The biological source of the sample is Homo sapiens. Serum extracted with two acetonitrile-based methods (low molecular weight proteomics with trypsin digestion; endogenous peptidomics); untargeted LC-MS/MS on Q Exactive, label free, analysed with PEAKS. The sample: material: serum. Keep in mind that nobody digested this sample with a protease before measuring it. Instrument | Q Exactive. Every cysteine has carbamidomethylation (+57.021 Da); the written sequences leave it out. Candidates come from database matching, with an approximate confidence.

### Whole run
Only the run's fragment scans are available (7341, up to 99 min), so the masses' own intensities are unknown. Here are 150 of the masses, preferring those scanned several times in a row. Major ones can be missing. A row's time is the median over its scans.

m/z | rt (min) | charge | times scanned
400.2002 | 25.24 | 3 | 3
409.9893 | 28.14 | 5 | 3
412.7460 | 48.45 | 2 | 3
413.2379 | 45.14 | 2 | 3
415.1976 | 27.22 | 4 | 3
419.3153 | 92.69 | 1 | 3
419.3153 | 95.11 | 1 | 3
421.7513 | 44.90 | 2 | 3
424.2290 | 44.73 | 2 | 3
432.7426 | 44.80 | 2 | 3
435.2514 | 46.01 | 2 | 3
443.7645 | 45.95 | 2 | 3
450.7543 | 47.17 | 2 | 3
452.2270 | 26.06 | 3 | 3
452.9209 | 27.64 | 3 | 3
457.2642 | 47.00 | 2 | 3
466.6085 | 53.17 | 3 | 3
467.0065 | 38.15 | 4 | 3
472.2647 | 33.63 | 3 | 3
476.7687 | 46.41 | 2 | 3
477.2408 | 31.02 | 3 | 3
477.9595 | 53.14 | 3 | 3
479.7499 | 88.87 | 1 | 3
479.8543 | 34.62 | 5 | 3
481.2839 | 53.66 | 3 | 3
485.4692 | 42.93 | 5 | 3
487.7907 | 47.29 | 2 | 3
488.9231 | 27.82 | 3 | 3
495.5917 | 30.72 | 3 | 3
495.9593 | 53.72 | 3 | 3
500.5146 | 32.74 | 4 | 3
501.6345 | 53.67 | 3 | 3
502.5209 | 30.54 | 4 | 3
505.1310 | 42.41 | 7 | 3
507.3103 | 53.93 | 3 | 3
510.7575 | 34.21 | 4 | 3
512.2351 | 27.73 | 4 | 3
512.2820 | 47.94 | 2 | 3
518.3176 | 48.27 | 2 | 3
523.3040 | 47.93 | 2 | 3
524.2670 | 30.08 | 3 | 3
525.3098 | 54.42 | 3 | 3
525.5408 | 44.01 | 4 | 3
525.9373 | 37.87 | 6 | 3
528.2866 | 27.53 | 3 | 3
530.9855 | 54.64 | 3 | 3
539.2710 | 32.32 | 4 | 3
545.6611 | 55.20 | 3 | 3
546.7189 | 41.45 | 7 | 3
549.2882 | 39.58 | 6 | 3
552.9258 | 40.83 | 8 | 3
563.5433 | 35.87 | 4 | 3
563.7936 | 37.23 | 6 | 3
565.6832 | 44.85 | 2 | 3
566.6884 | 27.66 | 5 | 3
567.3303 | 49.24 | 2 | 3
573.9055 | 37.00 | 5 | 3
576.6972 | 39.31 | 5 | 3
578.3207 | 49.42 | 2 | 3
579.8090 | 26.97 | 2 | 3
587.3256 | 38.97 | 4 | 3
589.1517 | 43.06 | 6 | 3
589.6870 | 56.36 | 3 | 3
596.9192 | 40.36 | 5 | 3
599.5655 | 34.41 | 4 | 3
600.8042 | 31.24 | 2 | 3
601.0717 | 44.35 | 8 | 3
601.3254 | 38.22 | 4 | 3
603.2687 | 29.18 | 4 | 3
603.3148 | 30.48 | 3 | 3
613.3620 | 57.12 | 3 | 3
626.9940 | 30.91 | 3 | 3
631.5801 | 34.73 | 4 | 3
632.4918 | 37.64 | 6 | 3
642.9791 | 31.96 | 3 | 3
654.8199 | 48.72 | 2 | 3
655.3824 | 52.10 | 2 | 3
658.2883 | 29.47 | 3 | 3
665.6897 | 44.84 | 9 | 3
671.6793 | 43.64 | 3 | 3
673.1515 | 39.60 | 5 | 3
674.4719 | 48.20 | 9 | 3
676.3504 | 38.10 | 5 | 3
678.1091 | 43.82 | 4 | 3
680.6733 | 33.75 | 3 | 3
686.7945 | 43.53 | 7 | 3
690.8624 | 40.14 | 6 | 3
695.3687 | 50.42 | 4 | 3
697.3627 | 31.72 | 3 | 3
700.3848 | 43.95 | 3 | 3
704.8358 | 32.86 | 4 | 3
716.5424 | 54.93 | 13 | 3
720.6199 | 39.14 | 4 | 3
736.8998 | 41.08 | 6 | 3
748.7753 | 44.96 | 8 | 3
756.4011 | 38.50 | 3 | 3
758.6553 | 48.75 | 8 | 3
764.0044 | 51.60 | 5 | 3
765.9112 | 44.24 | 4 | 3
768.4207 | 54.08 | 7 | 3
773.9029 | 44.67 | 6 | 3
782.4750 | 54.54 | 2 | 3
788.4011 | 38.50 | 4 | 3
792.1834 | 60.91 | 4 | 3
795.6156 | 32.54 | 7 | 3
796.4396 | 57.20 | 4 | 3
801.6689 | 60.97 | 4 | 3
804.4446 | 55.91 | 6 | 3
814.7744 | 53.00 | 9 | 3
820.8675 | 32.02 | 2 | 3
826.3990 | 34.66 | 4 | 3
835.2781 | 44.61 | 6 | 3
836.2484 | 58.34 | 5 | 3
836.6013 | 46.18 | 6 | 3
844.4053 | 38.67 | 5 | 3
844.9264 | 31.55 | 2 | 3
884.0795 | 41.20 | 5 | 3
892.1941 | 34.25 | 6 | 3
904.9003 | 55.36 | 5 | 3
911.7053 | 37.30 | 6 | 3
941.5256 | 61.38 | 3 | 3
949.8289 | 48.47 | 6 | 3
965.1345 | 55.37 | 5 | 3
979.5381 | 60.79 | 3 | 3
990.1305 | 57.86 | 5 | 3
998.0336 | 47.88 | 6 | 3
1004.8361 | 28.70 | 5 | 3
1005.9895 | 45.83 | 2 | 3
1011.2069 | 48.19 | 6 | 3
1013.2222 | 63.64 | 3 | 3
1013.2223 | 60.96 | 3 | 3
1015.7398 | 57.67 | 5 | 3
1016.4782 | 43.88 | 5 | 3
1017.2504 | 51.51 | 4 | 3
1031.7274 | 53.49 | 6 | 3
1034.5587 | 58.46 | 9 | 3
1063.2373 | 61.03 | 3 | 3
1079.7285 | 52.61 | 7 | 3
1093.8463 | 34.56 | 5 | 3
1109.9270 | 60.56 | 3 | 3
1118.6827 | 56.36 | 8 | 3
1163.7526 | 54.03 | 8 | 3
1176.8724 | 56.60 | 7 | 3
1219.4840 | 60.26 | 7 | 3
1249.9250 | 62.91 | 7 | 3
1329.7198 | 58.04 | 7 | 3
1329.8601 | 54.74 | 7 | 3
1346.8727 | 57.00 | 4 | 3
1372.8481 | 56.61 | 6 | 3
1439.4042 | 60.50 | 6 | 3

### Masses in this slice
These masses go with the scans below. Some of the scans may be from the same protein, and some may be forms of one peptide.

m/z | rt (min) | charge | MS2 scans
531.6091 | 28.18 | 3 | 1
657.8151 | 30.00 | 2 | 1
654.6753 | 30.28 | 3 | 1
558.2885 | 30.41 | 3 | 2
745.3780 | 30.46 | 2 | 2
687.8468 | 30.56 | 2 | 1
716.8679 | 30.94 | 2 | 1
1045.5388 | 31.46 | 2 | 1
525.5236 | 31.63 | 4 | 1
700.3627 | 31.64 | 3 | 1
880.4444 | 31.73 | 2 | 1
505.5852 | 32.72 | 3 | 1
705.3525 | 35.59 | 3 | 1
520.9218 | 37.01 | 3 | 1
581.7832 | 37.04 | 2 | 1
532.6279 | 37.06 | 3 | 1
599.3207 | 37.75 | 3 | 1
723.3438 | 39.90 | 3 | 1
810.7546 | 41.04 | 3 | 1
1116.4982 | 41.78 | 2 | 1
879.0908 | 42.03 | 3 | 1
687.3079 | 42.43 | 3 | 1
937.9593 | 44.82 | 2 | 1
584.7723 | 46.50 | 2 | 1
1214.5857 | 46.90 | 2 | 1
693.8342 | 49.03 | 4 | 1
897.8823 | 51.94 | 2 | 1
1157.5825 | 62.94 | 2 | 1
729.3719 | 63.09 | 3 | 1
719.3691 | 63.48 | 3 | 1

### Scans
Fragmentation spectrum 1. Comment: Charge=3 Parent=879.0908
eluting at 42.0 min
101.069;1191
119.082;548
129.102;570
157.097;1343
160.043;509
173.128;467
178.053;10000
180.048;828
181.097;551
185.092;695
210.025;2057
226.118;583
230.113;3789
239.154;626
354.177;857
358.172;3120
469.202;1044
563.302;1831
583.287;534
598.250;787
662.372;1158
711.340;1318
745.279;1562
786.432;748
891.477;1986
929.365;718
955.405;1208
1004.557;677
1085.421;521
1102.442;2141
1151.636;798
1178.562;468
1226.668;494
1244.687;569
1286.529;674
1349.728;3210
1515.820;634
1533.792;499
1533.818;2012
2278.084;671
Suggested sequence: TQQPQQDEM[Oxidation]PSPTFLTQVKESLS (prob. 99%)
Protein: Apolipoprotein C-II (APOC2, P02655)
Explained peaks: {"101.07": "imm. Q", "157.10": "int PS-CO", "185.09": "int PS", "226.12": "int QP", "230.11": "b2", "354.18": "int QQP", "358.17": "b3", "469.20": "int PQQD", "563.30": "y5", "583.29": "b5", "598.25": "int PQQDE", "662.37": "y6", "711.34": "b6", "745.28": "int PQQDEM[Oxidation]", "891.48": "y8", "955.41": "b8", "1004.56": "y9", "1085.42": "b9-NH3", "1102.44": "b9", "1151.64": "y10", "1286.53": "b11", "1349.73": "y12", "1533.82": "y14", "2278.08": "y20"}

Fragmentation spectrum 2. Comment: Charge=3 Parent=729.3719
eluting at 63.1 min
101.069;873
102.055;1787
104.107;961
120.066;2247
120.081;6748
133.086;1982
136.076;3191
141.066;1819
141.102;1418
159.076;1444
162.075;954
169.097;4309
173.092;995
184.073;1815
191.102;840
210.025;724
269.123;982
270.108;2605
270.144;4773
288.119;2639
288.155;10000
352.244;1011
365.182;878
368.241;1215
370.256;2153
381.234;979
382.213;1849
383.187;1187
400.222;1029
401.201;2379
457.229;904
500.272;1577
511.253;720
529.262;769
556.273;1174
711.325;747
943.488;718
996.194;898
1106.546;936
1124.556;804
Suggested sequence: GTELVNFLSYFVELGTQPAT (prob. 90%)
Protein: Apolipoprotein A-II (APOA2, P02652)
Explained peaks: {"101.07": "imm. Q", "102.06": "y1-H2O", "120.07": "y1", "120.08": "imm. F", "136.08": "imm. Y", "141.07": "b2-H2O", "141.10": "int PA-CO", "159.08": "b2", "169.10": "int PA", "173.09": "y2-H2O", "191.10": "y2", "270.11": "b3-H2O", "270.14": "y3-H2O", "288.12": "b3", "288.16": "y3", "383.19": "b4-H2O", "401.20": "b4", "500.27": "b5", "511.25": "int FLSY", "556.27": "y6-H2O", "943.49": "b9-H2O", "1106.55": "b10-H2O", "1124.56": "b10"}

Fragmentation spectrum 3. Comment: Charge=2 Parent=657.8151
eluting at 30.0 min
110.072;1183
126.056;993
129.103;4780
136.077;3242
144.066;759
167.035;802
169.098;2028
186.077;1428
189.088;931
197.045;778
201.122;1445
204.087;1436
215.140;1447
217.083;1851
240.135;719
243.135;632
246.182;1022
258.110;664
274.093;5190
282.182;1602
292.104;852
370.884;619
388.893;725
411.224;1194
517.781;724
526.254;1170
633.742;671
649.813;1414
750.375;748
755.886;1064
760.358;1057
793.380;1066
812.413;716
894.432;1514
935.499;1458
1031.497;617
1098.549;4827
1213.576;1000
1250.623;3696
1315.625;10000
Suggested sequence: TDYGKDLM[Oxidation]EKV (prob. 95%)
Protein: Apolipoprotein A-II (APOA2, P02652)
Explained peaks: {"136.08": "imm. Y", "189.09": "a2", "217.08": "b2", "246.18": "y2", "750.38": "y6", "793.38": "b7", "935.50": "y8", "1098.55": "y9", "1213.58": "y10"}

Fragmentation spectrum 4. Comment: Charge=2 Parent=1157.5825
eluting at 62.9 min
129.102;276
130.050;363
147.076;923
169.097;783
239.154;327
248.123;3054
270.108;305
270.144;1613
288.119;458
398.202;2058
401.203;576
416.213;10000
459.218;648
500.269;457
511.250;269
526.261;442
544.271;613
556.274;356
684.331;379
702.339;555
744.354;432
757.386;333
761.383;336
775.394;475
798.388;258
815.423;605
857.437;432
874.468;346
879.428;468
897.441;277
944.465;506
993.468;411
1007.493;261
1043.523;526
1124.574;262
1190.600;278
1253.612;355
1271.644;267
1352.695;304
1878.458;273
Against scan 2, this peptide measures about 128.06 Da heavier. The peaks in common include scan 2's b3, b4 and b5. Shifted by that mass: that scan's y1 to 248.12 (y2 here), y3 to 416.21 (y4 here).
Suggested sequence: GTELVNFLSYFVELGTQPATQ (prob. 99%)
Protein: Apolipoprotein A-II (APOA2, P02652)
Explained peaks: {"130.05": "y1-NH3", "147.08": "y1", "169.10": "int PA", "248.12": "y2", "270.11": "b3-H2O", "270.14": "int PAT", "288.12": "b3", "398.20": "y4-H2O", "401.20": "b4", "416.21": "y4", "500.27": "b5", "511.25": "int FLSY", "526.26": "y5-H2O", "544.27": "y5", "684.33": "y7-H2O", "702.34": "y7", "744.35": "b7-NH3", "761.38": "b7", "798.39": "y8-NH3", "815.42": "y8", "857.44": "b8-NH3", "874.47": "b8", "944.47": "y9", "1043.52": "y10", "1190.60": "y11", "1253.61": "b11-H2O", "1352.70": "b12-H2O"}

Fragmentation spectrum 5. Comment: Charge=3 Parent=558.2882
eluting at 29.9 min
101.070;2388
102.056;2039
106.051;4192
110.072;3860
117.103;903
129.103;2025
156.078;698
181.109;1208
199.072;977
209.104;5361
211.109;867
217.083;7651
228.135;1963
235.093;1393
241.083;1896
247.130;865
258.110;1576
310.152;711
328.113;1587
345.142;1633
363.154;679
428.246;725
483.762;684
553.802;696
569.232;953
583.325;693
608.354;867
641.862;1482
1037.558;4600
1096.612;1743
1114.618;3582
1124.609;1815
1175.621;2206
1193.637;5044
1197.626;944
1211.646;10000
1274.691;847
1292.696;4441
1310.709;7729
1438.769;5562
Suggested sequence: HATKTAKDALSSVQES (prob. 99%)
Protein: Apolipoprotein C-III (APOC3, P02656)
Explained peaks: {"102.06": "imm. E", "106.05": "y1", "110.07": "imm. H", "181.11": "a2", "209.10": "b2", "217.08": "y2-H2O", "228.14": "int VQ", "235.09": "y2", "258.11": "int QE", "310.15": "b3", "345.14": "y3-H2O", "363.15": "y3", "553.80": "b11-H2O++", "1096.61": "a11", "1124.61": "b11", "1193.64": "b12-H2O", "1211.65": "b12", "1292.70": "b13-H2O", "1310.71": "b13", "1438.77": "b14"}

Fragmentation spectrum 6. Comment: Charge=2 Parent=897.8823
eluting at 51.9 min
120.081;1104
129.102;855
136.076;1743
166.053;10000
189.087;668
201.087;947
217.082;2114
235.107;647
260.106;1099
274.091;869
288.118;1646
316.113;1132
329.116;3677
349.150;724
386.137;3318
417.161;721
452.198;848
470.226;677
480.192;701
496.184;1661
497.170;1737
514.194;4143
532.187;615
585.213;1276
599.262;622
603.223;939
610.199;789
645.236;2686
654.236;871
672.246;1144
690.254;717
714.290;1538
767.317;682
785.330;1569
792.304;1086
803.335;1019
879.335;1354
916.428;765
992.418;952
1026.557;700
Suggested sequence: SEAEDASLLSFMQGYM[Oxidation] (prob. 99%)
Protein: Apolipoprotein C-III (APOC3, P02656)
Explained peaks: {"120.08": "imm. F", "136.08": "imm. Y", "166.05": "y1", "189.09": "a2", "201.09": "int EA", "217.08": "b2", "235.11": "int SF", "260.11": "int MQ", "288.12": "b3", "316.11": "int AED", "329.12": "y2", "349.15": "int QGY", "386.14": "y3", "417.16": "b4", "480.19": "int MQGY", "496.18": "y4-H2O", "497.17": "y4-NH3", "514.19": "y4", "532.19": "b5", "585.21": "b6-H2O", "603.22": "b6", "645.24": "y5", "672.25": "b7-H2O", "690.25": "b7", "785.33": "b8-H2O", "792.30": "y6", "803.34": "b8", "879.34": "y7", "916.43": "b9", "992.42": "y8"}

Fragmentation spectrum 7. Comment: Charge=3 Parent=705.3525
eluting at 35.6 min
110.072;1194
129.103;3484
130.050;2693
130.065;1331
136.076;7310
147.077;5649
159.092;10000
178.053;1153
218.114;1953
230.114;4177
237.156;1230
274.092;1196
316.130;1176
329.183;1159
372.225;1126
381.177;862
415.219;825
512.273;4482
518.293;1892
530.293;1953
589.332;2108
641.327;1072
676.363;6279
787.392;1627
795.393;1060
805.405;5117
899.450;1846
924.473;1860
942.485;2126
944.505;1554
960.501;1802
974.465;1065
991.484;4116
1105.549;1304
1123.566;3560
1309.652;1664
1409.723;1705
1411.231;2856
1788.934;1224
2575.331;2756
Suggested sequence: TQVKESLSSYWESAKTAAQ (prob. 99%)
Protein: Apolipoprotein C-II (APOC2, P02655)
Explained peaks: {"130.05": "y1-NH3", "136.08": "imm. Y", "147.08": "y1", "159.09": "imm. W", "218.11": "y2", "230.11": "b2", "316.13": "int WE", "329.18": "b3", "372.23": "int AKTA", "518.29": "y5", "589.33": "y6", "676.36": "y7", "787.39": "y8-H2O", "805.41": "y8", "942.49": "b9-H2O", "960.50": "b9", "974.47": "y9-NH3", "991.48": "y9", "1105.55": "b10-H2O", "1123.57": "b10", "1309.65": "b11"}

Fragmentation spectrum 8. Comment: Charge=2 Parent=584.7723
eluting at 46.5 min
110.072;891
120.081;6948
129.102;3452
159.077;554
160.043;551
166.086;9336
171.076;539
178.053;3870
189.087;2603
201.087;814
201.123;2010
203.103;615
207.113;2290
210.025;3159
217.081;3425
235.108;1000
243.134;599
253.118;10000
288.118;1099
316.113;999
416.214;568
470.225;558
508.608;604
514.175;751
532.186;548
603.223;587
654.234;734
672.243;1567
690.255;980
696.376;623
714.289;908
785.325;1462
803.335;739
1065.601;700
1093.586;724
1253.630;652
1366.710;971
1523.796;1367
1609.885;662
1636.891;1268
Relative to scan 6, this peptide measures about 626.22 Da lighter. The peaks in common include that scan's b2, b3, b5, b6, b7 and b8. Moved by the same mass: that scan's y6 to 166.09 (y1 here), y7 to 253.12 (y2 here).
Suggested sequence: SEAEDASLLSF (prob. 99%)
Protein: Apolipoprotein C-III (APOC3, P02656)
Explained peaks: {"120.08": "imm. F", "159.08": "int AS", "166.09": "y1", "189.09": "a2", "201.09": "int EA", "201.12": "int SL", "217.08": "b2", "235.11": "y2-H2O", "253.12": "y2", "288.12": "b3", "316.11": "int AED", "514.18": "b5-H2O", "532.19": "b5", "603.22": "b6", "672.24": "b7-H2O", "690.26": "b7", "785.33": "b8-H2O", "803.34": "b8"}

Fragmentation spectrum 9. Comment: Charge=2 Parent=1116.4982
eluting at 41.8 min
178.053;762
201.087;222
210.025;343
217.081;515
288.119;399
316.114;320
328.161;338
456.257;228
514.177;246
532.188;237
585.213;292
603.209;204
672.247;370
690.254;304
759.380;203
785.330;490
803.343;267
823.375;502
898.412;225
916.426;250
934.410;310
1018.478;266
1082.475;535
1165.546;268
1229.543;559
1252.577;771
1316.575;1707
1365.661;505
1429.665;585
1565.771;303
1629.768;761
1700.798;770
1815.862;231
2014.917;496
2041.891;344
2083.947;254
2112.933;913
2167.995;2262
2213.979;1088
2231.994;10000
Against scan 6, the neutral mass is about 437.23 Da heavier. Recurring here: that scan's b2, b3, b5, b7, b8 and b9. Shifted by that mass: scan 6's y3 to 823.38 (y7 here), y5 to 1082.48 (y9 here), y6 to 1229.54 (y10 here), y7 to 1316.58 (y11 here), y8 to 1429.67 (y12 here).
Suggested sequence: SEAEDASLLSFMQGYM[Oxidation]KHAT (prob. 99%)
Protein: Apolipoprotein C-III (APOC3, P02656)
Explained peaks: {"217.08": "b2", "288.12": "b3", "316.11": "int AED", "328.16": "y3", "456.26": "y4", "514.18": "b5-H2O", "532.19": "b5", "585.21": "b6-H2O", "672.25": "b7-H2O", "690.25": "b7", "759.38": "y7-CH4SO", "785.33": "b8-H2O", "803.34": "b8", "823.38": "y7", "898.41": "b9-H2O", "916.43": "b9", "934.41": "y8-NH3", "1018.48": "y9-CH4SO", "1082.48": "y9", "1165.55": "y10-CH4SO", "1229.54": "y10", "1252.58": "y11-CH4SO", "1316.58": "y11", "1365.66": "y12-CH4SO", "1429.67": "y12", "1565.77": "y14-CH4SO", "1629.77": "y14", "1700.80": "y15", "2041.89": "b18", "2112.93": "b19", "2231.99": "parent"}

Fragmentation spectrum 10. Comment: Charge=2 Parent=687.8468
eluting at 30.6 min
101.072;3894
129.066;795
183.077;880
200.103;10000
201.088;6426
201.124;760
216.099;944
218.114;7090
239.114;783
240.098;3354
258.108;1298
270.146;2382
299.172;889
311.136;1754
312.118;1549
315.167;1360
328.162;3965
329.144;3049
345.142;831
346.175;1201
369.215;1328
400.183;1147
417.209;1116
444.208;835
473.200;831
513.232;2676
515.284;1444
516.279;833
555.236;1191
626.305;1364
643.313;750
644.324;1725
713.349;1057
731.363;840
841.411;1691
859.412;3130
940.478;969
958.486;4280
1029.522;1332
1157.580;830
Suggested sequence: LSSVQESQVAQQA (prob. 99%)
Protein: Apolipoprotein C-III (APOC3, P02656)
Explained peaks: {"101.07": "imm. Q", "200.10": "y2-H2O", "201.09": "y2-NH3", "201.12": "b2", "216.10": "int SQ", "218.11": "y2", "240.10": "int QE-H2O", "258.11": "int QE", "270.15": "b3-H2O", "299.17": "int QVA", "315.17": "int SVQ", "328.16": "y3-H2O", "329.14": "y3-NH3", "345.14": "int QES", "346.18": "y3", "369.22": "b4-H2O", "400.18": "y4-NH3", "417.21": "y4", "444.21": "int SVQE", "473.20": "int QESQ", "515.28": "b5", "516.28": "y5", "644.32": "b6", "713.35": "b7-H2O", "731.36": "b7", "841.41": "b8-H2O", "859.41": "b8", "940.48": "b9-H2O", "958.49": "b9", "1029.52": "b10", "1157.58": "b11"}

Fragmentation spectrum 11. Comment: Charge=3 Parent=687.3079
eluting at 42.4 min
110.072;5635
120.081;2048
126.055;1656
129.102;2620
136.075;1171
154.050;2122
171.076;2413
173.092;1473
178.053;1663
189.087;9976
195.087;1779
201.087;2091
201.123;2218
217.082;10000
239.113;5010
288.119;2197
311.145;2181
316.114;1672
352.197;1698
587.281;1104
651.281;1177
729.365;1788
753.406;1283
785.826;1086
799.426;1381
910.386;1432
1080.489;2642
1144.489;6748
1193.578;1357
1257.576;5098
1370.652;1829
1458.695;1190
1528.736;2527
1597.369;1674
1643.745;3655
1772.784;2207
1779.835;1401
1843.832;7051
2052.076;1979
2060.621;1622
Against scan 9, this peptide measures about 172.08 Da lighter. The peaks in common include scan 9's b2 and b3. Shifted by that mass: scan 9's y7 to 651.28 (y5 here), y9 to 910.39 (y7 here), y11 to 1144.49 (y9 here), y12 to 1257.58 (y10 here), y15 to 1528.74 (y13 here).
Suggested sequence: SEAEDASLLSFMQGYM[Oxidation]KH (prob. 95%) / SEAEDASLLSFM[Oxidation]QGYMKH (prob. 5%)
Localization is not certain.
Protein: Apolipoprotein C-III (APOC3, P02656)
Explained peaks (top candidate): {"110.07": "imm. H", "120.08": "imm. F", "136.08": "imm. Y", "173.09": "int EA-CO", "189.09": "a2", "201.09": "int EA", "201.12": "int SL", "217.08": "b2", "288.12": "b3", "316.11": "int AED", "651.28": "y5", "910.39": "y7", "1080.49": "y9-CH4SO", "1144.49": "y9", "1193.58": "y10-CH4SO", "1257.58": "y10", "1370.65": "y11", "1528.74": "y13", "1643.75": "y14", "1772.78": "y15", "1779.84": "y16-CH4SO", "1843.83": "y16"}

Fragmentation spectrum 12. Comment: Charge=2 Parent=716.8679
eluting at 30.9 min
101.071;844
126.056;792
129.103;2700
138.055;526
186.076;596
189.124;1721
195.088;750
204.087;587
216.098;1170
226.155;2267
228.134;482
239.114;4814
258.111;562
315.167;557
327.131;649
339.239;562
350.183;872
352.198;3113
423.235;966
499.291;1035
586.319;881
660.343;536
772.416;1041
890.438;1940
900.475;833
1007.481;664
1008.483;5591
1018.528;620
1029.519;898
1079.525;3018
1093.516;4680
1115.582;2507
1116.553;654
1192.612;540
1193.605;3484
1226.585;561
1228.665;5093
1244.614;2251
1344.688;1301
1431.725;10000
Suggested sequence: AKDALSSVQESQVA (prob. 99%)
Protein: Apolipoprotein C-III (APOC3, P02656)
Explained peaks: {"101.07": "imm. Q", "189.12": "y2", "315.17": "b3", "499.29": "b5", "586.32": "b6", "772.42": "b8", "900.48": "b9", "1029.52": "b10", "1116.55": "b11", "1226.59": "b12-H2O", "1244.61": "b12", "1344.69": "y13-NH3"}

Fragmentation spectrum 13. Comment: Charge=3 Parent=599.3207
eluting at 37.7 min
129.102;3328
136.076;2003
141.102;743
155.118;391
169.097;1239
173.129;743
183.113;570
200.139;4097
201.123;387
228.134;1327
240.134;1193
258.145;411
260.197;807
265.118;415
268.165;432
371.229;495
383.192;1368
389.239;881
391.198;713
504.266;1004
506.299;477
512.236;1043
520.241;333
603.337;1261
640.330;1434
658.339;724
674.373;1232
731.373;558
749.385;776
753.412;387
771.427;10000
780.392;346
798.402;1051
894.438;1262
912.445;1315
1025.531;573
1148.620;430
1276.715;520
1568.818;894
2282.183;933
Suggested sequence: NLYEKTYLPAVDEKL (prob. 99%)
Protein: Apolipoprotein C-II (APOC2, P02655)
Explained peaks: {"136.08": "imm. Y", "141.10": "int PA-CO", "169.10": "int PA", "200.14": "a2", "228.13": "b2", "240.13": "int EK-H2O", "258.15": "int EK", "260.20": "y2", "265.12": "int TY", "268.17": "int PAV", "371.23": "y3-H2O", "383.19": "int PAVD", "389.24": "y3", "391.20": "b3", "504.27": "y4", "506.30": "int KTYL", "512.24": "int PAVDE", "520.24": "b4", "603.34": "y5", "640.33": "int PAVDEK", "674.37": "y6", "731.37": "b6-H2O", "749.39": "b6", "753.41": "y7-H2O", "771.43": "y7", "894.44": "b7-H2O", "912.45": "b7", "1025.53": "b8", "1148.62": "y10", "1276.72": "y11", "1568.82": "y13"}

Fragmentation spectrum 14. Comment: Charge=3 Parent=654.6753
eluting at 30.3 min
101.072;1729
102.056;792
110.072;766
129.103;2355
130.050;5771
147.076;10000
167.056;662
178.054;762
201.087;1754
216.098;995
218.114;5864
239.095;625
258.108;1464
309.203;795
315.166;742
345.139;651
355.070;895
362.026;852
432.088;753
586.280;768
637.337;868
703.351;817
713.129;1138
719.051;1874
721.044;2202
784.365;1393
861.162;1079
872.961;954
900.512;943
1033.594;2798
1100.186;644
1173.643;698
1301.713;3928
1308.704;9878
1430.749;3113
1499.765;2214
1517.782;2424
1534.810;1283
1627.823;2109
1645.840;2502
Suggested sequence: ATKTAKDALSSVQESQVAQ (prob. 90%)
Protein: Apolipoprotein C-III (APOC3, P02656)
Explained peaks: {"101.07": "imm. Q", "102.06": "imm. E", "130.05": "y1-NH3", "147.08": "y1", "201.09": "y2-NH3", "216.10": "int SQ", "218.11": "y2", "258.11": "int QE", "315.17": "int AKD", "345.14": "int QES", "872.96": "b17++", "900.51": "b9", "1173.64": "b12", "1301.71": "b13", "1430.75": "b14", "1499.77": "b15-H2O", "1517.78": "b15", "1627.82": "b16-H2O", "1645.84": "b16"}

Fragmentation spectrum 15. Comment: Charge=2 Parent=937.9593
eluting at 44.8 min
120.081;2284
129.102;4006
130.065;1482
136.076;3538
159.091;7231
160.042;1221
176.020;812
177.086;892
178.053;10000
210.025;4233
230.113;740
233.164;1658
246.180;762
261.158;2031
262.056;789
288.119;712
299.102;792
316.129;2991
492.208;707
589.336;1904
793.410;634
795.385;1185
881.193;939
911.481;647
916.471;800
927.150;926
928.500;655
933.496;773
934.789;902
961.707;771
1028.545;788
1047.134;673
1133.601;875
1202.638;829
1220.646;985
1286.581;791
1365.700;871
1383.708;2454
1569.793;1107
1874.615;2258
Suggested sequence: FLTQVKESLSSYWESA (prob. 99%)
Protein: Apolipoprotein C-II (APOC2, P02655)
Explained peaks: {"120.08": "imm. F", "136.08": "imm. Y", "159.09": "imm. W", "177.09": "y2", "230.11": "int TQ", "233.16": "a2", "261.16": "b2", "288.12": "y3-H2O", "316.13": "int WE", "492.21": "y4", "589.34": "b5", "916.47": "b8-NH3", "933.50": "b8", "1133.60": "b10", "1202.64": "b11-H2O", "1220.65": "b11", "1286.58": "y11", "1365.70": "b12-H2O", "1383.71": "b12", "1569.79": "b13"}

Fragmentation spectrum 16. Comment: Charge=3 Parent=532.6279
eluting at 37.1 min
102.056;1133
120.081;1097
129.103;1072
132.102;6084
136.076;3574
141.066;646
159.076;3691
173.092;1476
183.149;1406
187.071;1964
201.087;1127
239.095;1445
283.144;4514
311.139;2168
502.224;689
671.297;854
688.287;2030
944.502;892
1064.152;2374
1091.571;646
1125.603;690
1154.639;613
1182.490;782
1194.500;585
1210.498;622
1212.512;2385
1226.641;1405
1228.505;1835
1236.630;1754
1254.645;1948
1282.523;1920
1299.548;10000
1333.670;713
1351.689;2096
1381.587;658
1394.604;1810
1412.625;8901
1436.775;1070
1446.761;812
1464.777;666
Suggested sequence: YFEKSKEQLTPLI (prob. 90%)
Protein: Apolipoprotein A-II (APOA2, P02652)
Explained peaks: {"102.06": "imm. E", "120.08": "imm. F", "132.10": "y1", "136.08": "imm. Y", "283.14": "a2", "311.14": "b2", "1226.64": "a10", "1236.63": "b10-H2O", "1254.65": "b10", "1333.67": "b11-H2O", "1351.69": "b11", "1436.78": "a12", "1446.76": "b12-H2O", "1464.78": "b12"}

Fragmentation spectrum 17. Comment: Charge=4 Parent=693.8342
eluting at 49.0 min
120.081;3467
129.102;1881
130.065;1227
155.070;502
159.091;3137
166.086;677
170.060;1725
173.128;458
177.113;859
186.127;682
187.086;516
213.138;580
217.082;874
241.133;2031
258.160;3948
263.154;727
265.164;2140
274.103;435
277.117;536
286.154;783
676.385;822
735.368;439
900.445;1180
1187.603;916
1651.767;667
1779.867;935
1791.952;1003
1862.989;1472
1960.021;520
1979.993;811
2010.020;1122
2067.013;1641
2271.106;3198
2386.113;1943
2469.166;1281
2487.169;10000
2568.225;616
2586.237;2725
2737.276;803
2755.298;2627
Suggested sequence: WVTDGFSSLKDYWSTVKDKFSEF (prob. 99%)
Protein: Apolipoprotein C-III (APOC3, P02656)
Explained peaks: {"120.08": "imm. F", "159.09": "imm. W", "166.09": "y1", "217.08": "int TD", "258.16": "a2", "274.10": "int TDG", "277.12": "y2-H2O", "286.15": "b2", "900.45": "y7", "1187.60": "y10", "1651.77": "y13", "1779.87": "y14", "1979.99": "y16", "2067.01": "y17", "2271.11": "y19", "2386.11": "y20", "2469.17": "y21-H2O", "2487.17": "y21", "2568.23": "y22-H2O", "2586.24": "y22"}

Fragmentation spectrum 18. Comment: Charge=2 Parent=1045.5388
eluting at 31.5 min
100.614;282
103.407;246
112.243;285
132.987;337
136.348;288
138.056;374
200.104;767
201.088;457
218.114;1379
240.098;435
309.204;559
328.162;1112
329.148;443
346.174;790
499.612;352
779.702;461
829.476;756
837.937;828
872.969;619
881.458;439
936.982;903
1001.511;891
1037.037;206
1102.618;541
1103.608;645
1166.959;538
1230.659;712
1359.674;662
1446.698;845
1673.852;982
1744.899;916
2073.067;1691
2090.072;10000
Compared with scan 10, this peptide measures about 715.38 Da heavier. The peaks in common include scan 10's y2 and y3. Shifted by that mass: scan 10's b5 to 1230.66 (b12 here), b9 to 1673.85 (b16 here), b10 to 1744.90 (b17 here).
Suggested sequence: TKTAKDALSSVQESQVAQQA (prob. 90%)
Protein: Apolipoprotein C-III (APOC3, P02656)
Explained peaks: {"200.10": "y2-H2O", "201.09": "y2-NH3", "218.11": "y2", "328.16": "y3-H2O", "329.15": "y3-NH3", "346.17": "y3", "829.48": "b8", "872.97": "b17++", "936.98": "b18++", "1037.04": "parent-NH3++", "1102.62": "b11", "1230.66": "b12", "1673.85": "b16", "1744.90": "b17", "2090.07": "parent"}

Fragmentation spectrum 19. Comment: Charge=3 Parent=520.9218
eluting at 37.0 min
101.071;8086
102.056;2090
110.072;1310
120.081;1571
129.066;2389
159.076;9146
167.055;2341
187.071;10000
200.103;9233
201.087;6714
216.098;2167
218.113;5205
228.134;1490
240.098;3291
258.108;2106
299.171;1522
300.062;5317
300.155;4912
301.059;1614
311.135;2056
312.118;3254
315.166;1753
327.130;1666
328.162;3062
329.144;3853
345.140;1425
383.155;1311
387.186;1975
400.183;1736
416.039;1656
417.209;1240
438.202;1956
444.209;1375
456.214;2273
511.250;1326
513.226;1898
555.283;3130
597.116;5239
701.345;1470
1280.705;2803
Relative to scan 10, this peptide measures about 186.06 Da heavier. Recurring here: scan 10's y2 and y4. Moved by the same mass: scan 10's b2 to 387.19 (b4 here), b5 to 701.35 (b7 here).
Suggested sequence: DALSSVQESQVAQQA (prob. 90%)
Protein: Apolipoprotein C-III (APOC3, P02656)
Explained peaks: {"101.07": "imm. Q", "102.06": "imm. E", "159.08": "a2", "187.07": "b2", "200.10": "y2-H2O", "201.09": "y2-NH3", "216.10": "int SQ", "218.11": "y2", "228.13": "int VQ", "240.10": "int QE-H2O", "258.11": "int QE", "299.17": "int QVA", "300.16": "b3", "315.17": "int SVQ", "327.13": "int QES-H2O", "328.16": "y3-H2O", "329.14": "y3-NH3", "345.14": "int QES", "387.19": "b4", "400.18": "y4-NH3", "417.21": "y4", "444.21": "int SVQE", "701.35": "b7"}

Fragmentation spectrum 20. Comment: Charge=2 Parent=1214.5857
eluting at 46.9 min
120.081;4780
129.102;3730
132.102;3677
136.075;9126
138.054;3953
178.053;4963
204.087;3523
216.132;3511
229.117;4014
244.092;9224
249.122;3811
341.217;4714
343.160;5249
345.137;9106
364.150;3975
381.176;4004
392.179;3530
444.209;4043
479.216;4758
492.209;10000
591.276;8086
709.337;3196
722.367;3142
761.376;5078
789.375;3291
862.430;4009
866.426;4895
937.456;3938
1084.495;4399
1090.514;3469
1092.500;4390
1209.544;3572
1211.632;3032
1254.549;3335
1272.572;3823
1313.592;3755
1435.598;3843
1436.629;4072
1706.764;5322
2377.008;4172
Suggested sequence: DLYSKSTAAM[Oxidation]STYTGIFTDQVL (prob. 90%)
Protein: Apolipoprotein C-II (APOC2, P02655)
Explained peaks: {"120.08": "imm. F", "132.10": "y1", "136.08": "imm. Y", "229.12": "b2", "341.22": "y3-H2O", "343.16": "int DQV", "345.14": "int TDQ", "364.15": "int FTD", "392.18": "b3", "444.21": "int TDQV", "479.22": "b4", "492.21": "int FTDQ", "722.37": "y6", "866.43": "b8", "937.46": "b9", "1084.50": "b10", "1254.55": "b12-H2O", "1272.57": "b12", "1706.76": "b16"}

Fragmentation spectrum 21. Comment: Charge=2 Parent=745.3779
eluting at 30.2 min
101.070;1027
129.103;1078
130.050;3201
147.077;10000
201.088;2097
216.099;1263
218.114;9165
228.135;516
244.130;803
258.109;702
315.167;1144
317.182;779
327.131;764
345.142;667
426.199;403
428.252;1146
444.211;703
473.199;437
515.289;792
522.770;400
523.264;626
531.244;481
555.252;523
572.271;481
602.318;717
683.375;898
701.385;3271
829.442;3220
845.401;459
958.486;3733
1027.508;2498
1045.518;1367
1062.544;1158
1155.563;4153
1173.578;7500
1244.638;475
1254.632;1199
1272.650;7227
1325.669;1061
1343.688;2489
Relative to scan 14, the neutral mass is about 472.26 Da lighter. Recurring here: that scan's y1 and y2. Moved by the same mass: that scan's b9 to 428.25 (b4 here), b12 to 701.39 (b7 here), b13 to 829.44 (b8 here), b14 to 958.49 (b9 here), b15 to 1045.52 (b10 here).
Suggested sequence: KDALSSVQESQVAQ (prob. 99%)
Protein: Apolipoprotein C-III (APOC3, P02656)
Explained peaks: {"101.07": "imm. Q", "130.05": "y1-NH3", "147.08": "y1", "201.09": "y2-NH3", "216.10": "int SQ", "218.11": "y2", "228.14": "int VQ", "244.13": "b2", "258.11": "int QE", "315.17": "b3", "317.18": "y3", "327.13": "int QES-H2O", "345.14": "int QES", "428.25": "b4", "444.21": "int SVQE", "473.20": "int QESQ", "515.29": "b5", "523.26": "b10++", "602.32": "b6", "683.38": "b7-H2O", "701.39": "b7", "829.44": "b8", "958.49": "b9", "1027.51": "b10-H2O", "1045.52": "b10", "1155.56": "b11-H2O", "1173.58": "b11", "1254.63": "b12-H2O", "1272.65": "b12", "1325.67": "b13-H2O", "1343.69": "b13"}

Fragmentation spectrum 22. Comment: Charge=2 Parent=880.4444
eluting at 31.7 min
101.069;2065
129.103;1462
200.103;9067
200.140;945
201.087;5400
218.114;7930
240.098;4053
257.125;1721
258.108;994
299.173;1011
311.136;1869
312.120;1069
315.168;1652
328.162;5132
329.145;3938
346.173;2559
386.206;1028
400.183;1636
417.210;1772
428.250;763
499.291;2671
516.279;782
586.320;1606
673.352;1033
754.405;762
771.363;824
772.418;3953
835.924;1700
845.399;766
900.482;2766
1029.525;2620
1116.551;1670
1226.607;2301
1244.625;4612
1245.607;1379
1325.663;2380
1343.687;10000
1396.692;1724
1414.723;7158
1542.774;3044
Compared with scan 19, this peptide measures about 199.13 Da heavier. Shared peaks include that scan's y2 and y4. Moved by the same mass: scan 19's b2 to 386.21 (b4 here), b3 to 499.29 (b5 here), b4 to 586.32 (b6 here), b7 to 900.48 (b9 here).
Suggested sequence: AKDALSSVQESQVAQQA (prob. 99%)
Protein: Apolipoprotein C-III (APOC3, P02656)
Explained peaks: {"200.10": "y2-H2O", "200.14": "b2", "201.09": "y2-NH3", "218.11": "y2", "240.10": "int QE-H2O", "257.13": "int QQ", "258.11": "int QE", "299.17": "int QVA", "315.17": "b3", "328.16": "y3-H2O", "329.15": "y3-NH3", "346.17": "y3", "386.21": "b4", "400.18": "y4-NH3", "417.21": "y4", "428.25": "int KDAL", "499.29": "b5", "516.28": "y5", "586.32": "b6", "673.35": "b7", "754.41": "b8-H2O", "772.42": "b8", "835.92": "b16++", "900.48": "b9", "1029.53": "b10", "1116.55": "b11", "1226.61": "b12-H2O", "1244.63": "b12", "1325.66": "b13-H2O", "1343.69": "b13", "1414.72": "b14", "1542.77": "b15"}

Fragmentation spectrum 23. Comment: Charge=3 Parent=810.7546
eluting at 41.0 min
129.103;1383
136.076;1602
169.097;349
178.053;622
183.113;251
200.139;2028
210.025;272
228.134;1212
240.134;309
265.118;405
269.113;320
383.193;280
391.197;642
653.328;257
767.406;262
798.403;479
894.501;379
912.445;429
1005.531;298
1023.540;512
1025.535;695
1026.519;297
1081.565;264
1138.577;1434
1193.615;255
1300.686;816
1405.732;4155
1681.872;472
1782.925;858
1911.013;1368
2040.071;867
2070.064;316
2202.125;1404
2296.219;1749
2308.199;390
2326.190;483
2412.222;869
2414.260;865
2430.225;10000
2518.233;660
Against scan 13, this peptide measures about 634.30 Da heavier. Recurring here: that scan's b2, b3, b7 and b8. Moved by the same mass: that scan's y2 to 894.50 (y7 here), y3 to 1023.54 (y8 here), y4 to 1138.58 (y9 here), y7 to 1405.73 (y12 here), y10 to 1782.93 (y15 here).
Suggested sequence: NLYEKTYLPAVDEKLRDLYS (prob. 99%)
Protein: Apolipoprotein C-II (APOC2, P02655)
Explained peaks: {"136.08": "imm. Y", "169.10": "int PA", "200.14": "a2", "228.13": "b2", "265.12": "int TY", "269.11": "y2", "383.19": "int PAVD", "391.20": "b3", "653.33": "y5", "894.50": "y7", "912.45": "b7", "1005.53": "y8-H2O", "1023.54": "y8", "1025.54": "b8", "1081.57": "b18++", "1138.58": "y9", "1193.62": "b10", "1405.73": "y12", "1681.87": "y14", "1782.93": "y15", "1911.01": "y16", "2040.07": "y17", "2308.20": "b19-NH3"}

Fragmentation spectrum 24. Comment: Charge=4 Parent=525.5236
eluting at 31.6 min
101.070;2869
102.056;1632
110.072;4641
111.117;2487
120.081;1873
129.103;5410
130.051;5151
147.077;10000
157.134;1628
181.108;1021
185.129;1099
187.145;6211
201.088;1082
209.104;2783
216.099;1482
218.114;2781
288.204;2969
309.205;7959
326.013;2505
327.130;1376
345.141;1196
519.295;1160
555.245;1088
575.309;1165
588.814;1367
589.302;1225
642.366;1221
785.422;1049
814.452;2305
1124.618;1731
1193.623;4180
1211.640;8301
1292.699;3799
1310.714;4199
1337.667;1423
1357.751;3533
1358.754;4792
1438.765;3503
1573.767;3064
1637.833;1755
Relative to scan 14, this peptide measures about 137.06 Da heavier. Recurring here: that scan's y1 and y2. Shifted by that mass: scan 14's b12 to 1310.71 (b13 here), b13 to 1438.77 (b14 here).
Suggested sequence: HATKTAKDALSSVQESQVAQ (prob. 90%)
Protein: Apolipoprotein C-III (APOC3, P02656)
Explained peaks: {"101.07": "imm. Q", "102.06": "imm. E", "110.07": "imm. H", "130.05": "y1-NH3", "147.08": "y1", "157.13": "int AL-CO", "181.11": "a2", "185.13": "int AL", "201.09": "y2-NH3", "209.10": "b2", "216.10": "int SQ", "218.11": "y2", "327.13": "int QES-H2O", "345.14": "int QES", "519.30": "b10++", "1124.62": "b11", "1193.62": "b12-H2O", "1211.64": "b12", "1292.70": "b13-H2O", "1310.71": "b13", "1438.77": "b14", "1637.83": "b16-NH3"}

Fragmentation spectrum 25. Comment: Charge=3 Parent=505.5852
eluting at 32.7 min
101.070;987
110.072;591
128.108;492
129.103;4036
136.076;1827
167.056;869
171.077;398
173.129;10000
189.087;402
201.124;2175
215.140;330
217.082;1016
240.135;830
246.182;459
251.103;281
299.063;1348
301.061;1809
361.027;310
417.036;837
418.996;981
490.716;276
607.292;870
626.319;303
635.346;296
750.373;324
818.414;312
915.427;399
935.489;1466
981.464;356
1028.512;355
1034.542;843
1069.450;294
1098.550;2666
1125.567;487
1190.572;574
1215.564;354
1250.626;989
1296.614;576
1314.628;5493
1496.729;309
Compared with scan 3, this peptide measures about 200.12 Da heavier. The peaks in common include that scan's y2, y6, y8 and y9.
Suggested sequence: TVTDYGKDLM[Oxidation]EKV (prob. 99%)
Protein: Apolipoprotein A-II (APOA2, P02652)
Explained peaks: {"136.08": "imm. Y", "173.13": "a2", "189.09": "int TD-CO", "201.12": "b2", "217.08": "int TD", "246.18": "y2", "607.29": "y10++", "635.35": "y5", "750.37": "y6", "935.49": "y8", "1098.55": "y9", "1250.63": "y11-CH4SO", "1296.61": "y11-H2O", "1314.63": "y11"}

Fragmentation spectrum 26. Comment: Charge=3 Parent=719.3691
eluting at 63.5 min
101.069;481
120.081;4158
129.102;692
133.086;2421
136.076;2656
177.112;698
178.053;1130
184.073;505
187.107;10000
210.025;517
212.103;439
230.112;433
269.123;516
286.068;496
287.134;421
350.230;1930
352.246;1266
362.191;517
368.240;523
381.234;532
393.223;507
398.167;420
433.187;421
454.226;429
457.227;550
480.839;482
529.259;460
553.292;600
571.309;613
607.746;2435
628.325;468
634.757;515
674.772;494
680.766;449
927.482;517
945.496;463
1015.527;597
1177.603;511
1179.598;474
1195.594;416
Suggested sequence: AGTELVNFLSYFVELGTQPA (prob. 90%)
Protein: Apolipoprotein A-II (APOA2, P02652)
Explained peaks: {"101.07": "a2", "120.08": "imm. F", "136.08": "imm. Y", "187.11": "y2", "212.10": "b3-H2O", "230.11": "b3", "269.12": "int GTQ-H2O", "287.13": "int GTQ", "398.17": "int SYF", "454.23": "b5-H2O", "553.29": "b6-H2O", "571.31": "b6", "927.48": "b9-H2O", "945.50": "b9", "1015.53": "b10-NH3", "1177.60": "b11-H2O", "1195.59": "b11"}

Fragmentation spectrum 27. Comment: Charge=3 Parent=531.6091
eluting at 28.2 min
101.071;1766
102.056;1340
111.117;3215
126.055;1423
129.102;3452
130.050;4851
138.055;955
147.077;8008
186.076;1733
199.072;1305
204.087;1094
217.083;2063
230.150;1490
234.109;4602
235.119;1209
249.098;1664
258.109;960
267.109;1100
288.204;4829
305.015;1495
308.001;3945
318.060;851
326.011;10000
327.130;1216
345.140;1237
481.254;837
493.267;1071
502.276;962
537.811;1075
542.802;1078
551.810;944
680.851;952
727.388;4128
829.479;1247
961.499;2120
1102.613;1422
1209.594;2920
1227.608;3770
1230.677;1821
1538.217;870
Relative to scan 18, this peptide measures about 497.26 Da lighter. Shared peaks include scan 18's b8, b11 and b12.
Suggested sequence: TKTAKDALSSVQESQ (prob. 99%)
Protein: Apolipoprotein C-III (APOC3, P02656)
Explained peaks: {"101.07": "imm. Q", "102.06": "imm. E", "130.05": "y1-NH3", "147.08": "y1", "217.08": "y2-NH3", "230.15": "b2", "234.11": "y2", "345.14": "y3-H2O", "493.27": "b10-H2O++", "502.28": "b10++", "542.80": "b11-H2O++", "551.81": "b11++", "829.48": "b8", "1102.61": "b11", "1230.68": "b12"}

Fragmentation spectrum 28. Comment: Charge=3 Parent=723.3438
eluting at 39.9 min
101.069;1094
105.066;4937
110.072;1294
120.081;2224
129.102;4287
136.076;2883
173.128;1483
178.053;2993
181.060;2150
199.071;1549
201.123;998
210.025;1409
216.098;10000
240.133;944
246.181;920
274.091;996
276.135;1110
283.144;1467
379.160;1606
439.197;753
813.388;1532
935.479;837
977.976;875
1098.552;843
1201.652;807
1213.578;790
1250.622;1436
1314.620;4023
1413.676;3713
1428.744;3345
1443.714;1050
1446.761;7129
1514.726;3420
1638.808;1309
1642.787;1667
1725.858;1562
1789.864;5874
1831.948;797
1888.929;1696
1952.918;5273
Relative to scan 25, the neutral mass is about 653.28 Da heavier. Recurring here: scan 25's y2, y8, y9 and y11.
Suggested sequence: SQYFQTVTDYGKDLM[Oxidation]EKV (prob. 99%)
Protein: Apolipoprotein A-II (APOA2, P02652)
Explained peaks: {"101.07": "imm. Q", "120.08": "imm. F", "136.08": "imm. Y", "173.13": "int TV-CO", "199.07": "b2-NH3", "201.12": "int TV", "216.10": "b2", "246.18": "y2", "276.14": "int FQ", "379.16": "b3", "439.20": "int QYF", "813.39": "y14-NH3++", "935.48": "y8", "1098.55": "y9", "1213.58": "y10", "1250.62": "y11-CH4SO", "1314.62": "y11", "1413.68": "y12", "1514.73": "y13", "1642.79": "y14", "1725.86": "y15-CH4SO", "1789.86": "y15", "1888.93": "y16-CH4SO", "1952.92": "y16"}

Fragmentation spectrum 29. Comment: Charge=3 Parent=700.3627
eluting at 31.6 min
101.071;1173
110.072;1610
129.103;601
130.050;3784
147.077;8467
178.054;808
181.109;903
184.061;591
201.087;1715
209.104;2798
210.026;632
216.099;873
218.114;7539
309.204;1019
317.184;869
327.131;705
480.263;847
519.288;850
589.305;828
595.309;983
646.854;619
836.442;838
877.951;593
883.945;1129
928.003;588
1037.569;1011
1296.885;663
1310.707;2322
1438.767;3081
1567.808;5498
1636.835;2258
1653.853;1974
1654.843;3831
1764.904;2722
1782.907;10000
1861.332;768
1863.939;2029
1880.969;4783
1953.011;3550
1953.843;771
Same neutral mass as scan 24, at another charge and at about the same time. Shared peaks include scan 24's b2, b10++, b13, b14, y1 and y2.
Suggested sequence: HATKTAKDALSSVQESQVAQ (prob. 90%)
Protein: Apolipoprotein C-III (APOC3, P02656)
Explained peaks: {"101.07": "imm. Q", "110.07": "imm. H", "130.05": "y1-NH3", "147.08": "y1", "181.11": "a2", "201.09": "y2-NH3", "209.10": "b2", "216.10": "int SQ", "218.11": "y2", "317.18": "y3", "519.29": "b10++", "646.85": "b13-H2O++", "1037.57": "b10", "1310.71": "b13", "1438.77": "b14", "1567.81": "b15", "1636.84": "b16-H2O", "1654.84": "b16", "1764.90": "b17-H2O", "1782.91": "b17", "1953.01": "b19"}

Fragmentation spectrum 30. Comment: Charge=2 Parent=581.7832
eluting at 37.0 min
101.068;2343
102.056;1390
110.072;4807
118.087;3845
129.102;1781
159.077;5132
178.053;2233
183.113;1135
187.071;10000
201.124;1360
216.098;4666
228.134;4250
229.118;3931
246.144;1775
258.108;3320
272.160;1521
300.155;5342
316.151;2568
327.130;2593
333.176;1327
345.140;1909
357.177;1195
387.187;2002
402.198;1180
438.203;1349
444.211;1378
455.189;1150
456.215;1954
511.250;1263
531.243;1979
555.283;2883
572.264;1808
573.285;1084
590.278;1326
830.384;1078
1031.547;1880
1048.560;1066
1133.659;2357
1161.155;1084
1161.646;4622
Relative to scan 19, this peptide measures about 398.19 Da lighter. The peaks in common include that scan's b2, b3 and b4.
Suggested sequence: DALSSVQESQV (prob. 99%)
Protein: Apolipoprotein C-III (APOC3, P02656)
Explained peaks: {"102.06": "imm. E", "118.09": "y1", "159.08": "a2", "183.11": "int LS-H2O", "187.07": "b2", "201.12": "int LS", "216.10": "int SQ", "228.13": "y2-H2O", "229.12": "y2-NH3", "246.14": "y2", "258.11": "int QE", "272.16": "a3", "300.16": "b3", "316.15": "y3-NH3", "327.13": "int QES-H2O", "333.18": "y3", "345.14": "int QES", "357.18": "int VQE", "387.19": "b4", "402.20": "int SSVQ", "444.21": "y4-H2O", "456.22": "b5-H2O", "555.28": "b6-H2O", "572.26": "y5-H2O", "573.29": "b6", "590.28": "y5", "830.38": "b8"}

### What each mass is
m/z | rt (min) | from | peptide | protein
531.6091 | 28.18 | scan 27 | TKTAKDALSSVQESQ | APOC3
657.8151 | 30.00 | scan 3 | TDYGKDLM[Oxidation]EKV | APOA2
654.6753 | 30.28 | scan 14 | ATKTAKDALSSVQESQVAQ | APOC3
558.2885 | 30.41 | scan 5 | HATKTAKDALSSVQES | APOC3
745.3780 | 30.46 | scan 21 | KDALSSVQESQVAQ | APOC3
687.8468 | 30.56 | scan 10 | LSSVQESQVAQQA | APOC3
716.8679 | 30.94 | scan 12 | AKDALSSVQESQVA | APOC3
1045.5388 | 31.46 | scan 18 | TKTAKDALSSVQESQVAQQA | APOC3
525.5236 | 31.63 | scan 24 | HATKTAKDALSSVQESQVAQ | APOC3
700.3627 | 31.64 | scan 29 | HATKTAKDALSSVQESQVAQ | APOC3
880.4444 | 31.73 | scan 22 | AKDALSSVQESQVAQQA | APOC3
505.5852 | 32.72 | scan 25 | TVTDYGKDLM[Oxidation]EKV | APOA2
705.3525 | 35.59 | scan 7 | TQVKESLSSYWESAKTAAQ | APOC2
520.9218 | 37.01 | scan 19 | DALSSVQESQVAQQA | APOC3
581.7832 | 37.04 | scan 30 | DALSSVQESQV | APOC3
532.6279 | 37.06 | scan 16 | YFEKSKEQLTPLI | APOA2
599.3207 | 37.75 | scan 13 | NLYEKTYLPAVDEKL | APOC2
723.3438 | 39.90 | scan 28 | SQYFQTVTDYGKDLM[Oxidation]EKV | APOA2
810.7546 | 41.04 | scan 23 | NLYEKTYLPAVDEKLRDLYS | APOC2
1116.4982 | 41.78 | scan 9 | SEAEDASLLSFMQGYM[Oxidation]KHAT | APOC3
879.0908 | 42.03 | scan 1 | TQQPQQDEM[Oxidation]PSPTFLTQVKESLS | APOC2
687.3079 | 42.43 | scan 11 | SEAEDASLLSFMQGYM[Oxidation]KH (site uncertain) | APOC3
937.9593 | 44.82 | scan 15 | FLTQVKESLSSYWESA | APOC2
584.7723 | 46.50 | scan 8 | SEAEDASLLSF | APOC3
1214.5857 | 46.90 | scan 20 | DLYSKSTAAM[Oxidation]STYTGIFTDQVL | APOC2
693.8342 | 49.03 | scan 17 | WVTDGFSSLKDYWSTVKDKFSEF | APOC3
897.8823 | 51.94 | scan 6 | SEAEDASLLSFMQGYM[Oxidation] | APOC3
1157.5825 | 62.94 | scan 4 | GTELVNFLSYFVELGTQPATQ | APOA2
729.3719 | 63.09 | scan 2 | GTELVNFLSYFVELGTQPAT | APOA2
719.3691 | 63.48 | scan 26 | AGTELVNFLSYFVELGTQPA | APOA2

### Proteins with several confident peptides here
- Scans 1, 7, 13, 15, 20 and 23: 6 peptides of Apolipoprotein C-II (APOC2, P02655). These scans cover residues 23-94 of its 101 residues.
- Scans 2, 3, 4, 16, 25, 26 and 28: 7 peptides of Apolipoprotein A-II (APOA2, P02652). These scans cover residues 35-52, 64-76 and 79-100 of its 100 residues.
- Scans 5, 6, 8, 9, 10, 11, 12, 14, 17, 18, 19, 21, 22, 24, 27, 29 and 30: 16 peptides of Apolipoprotein C-III (APOC3, P02656). These scans cover residues 21-59 and 62-84 of its 99 residues.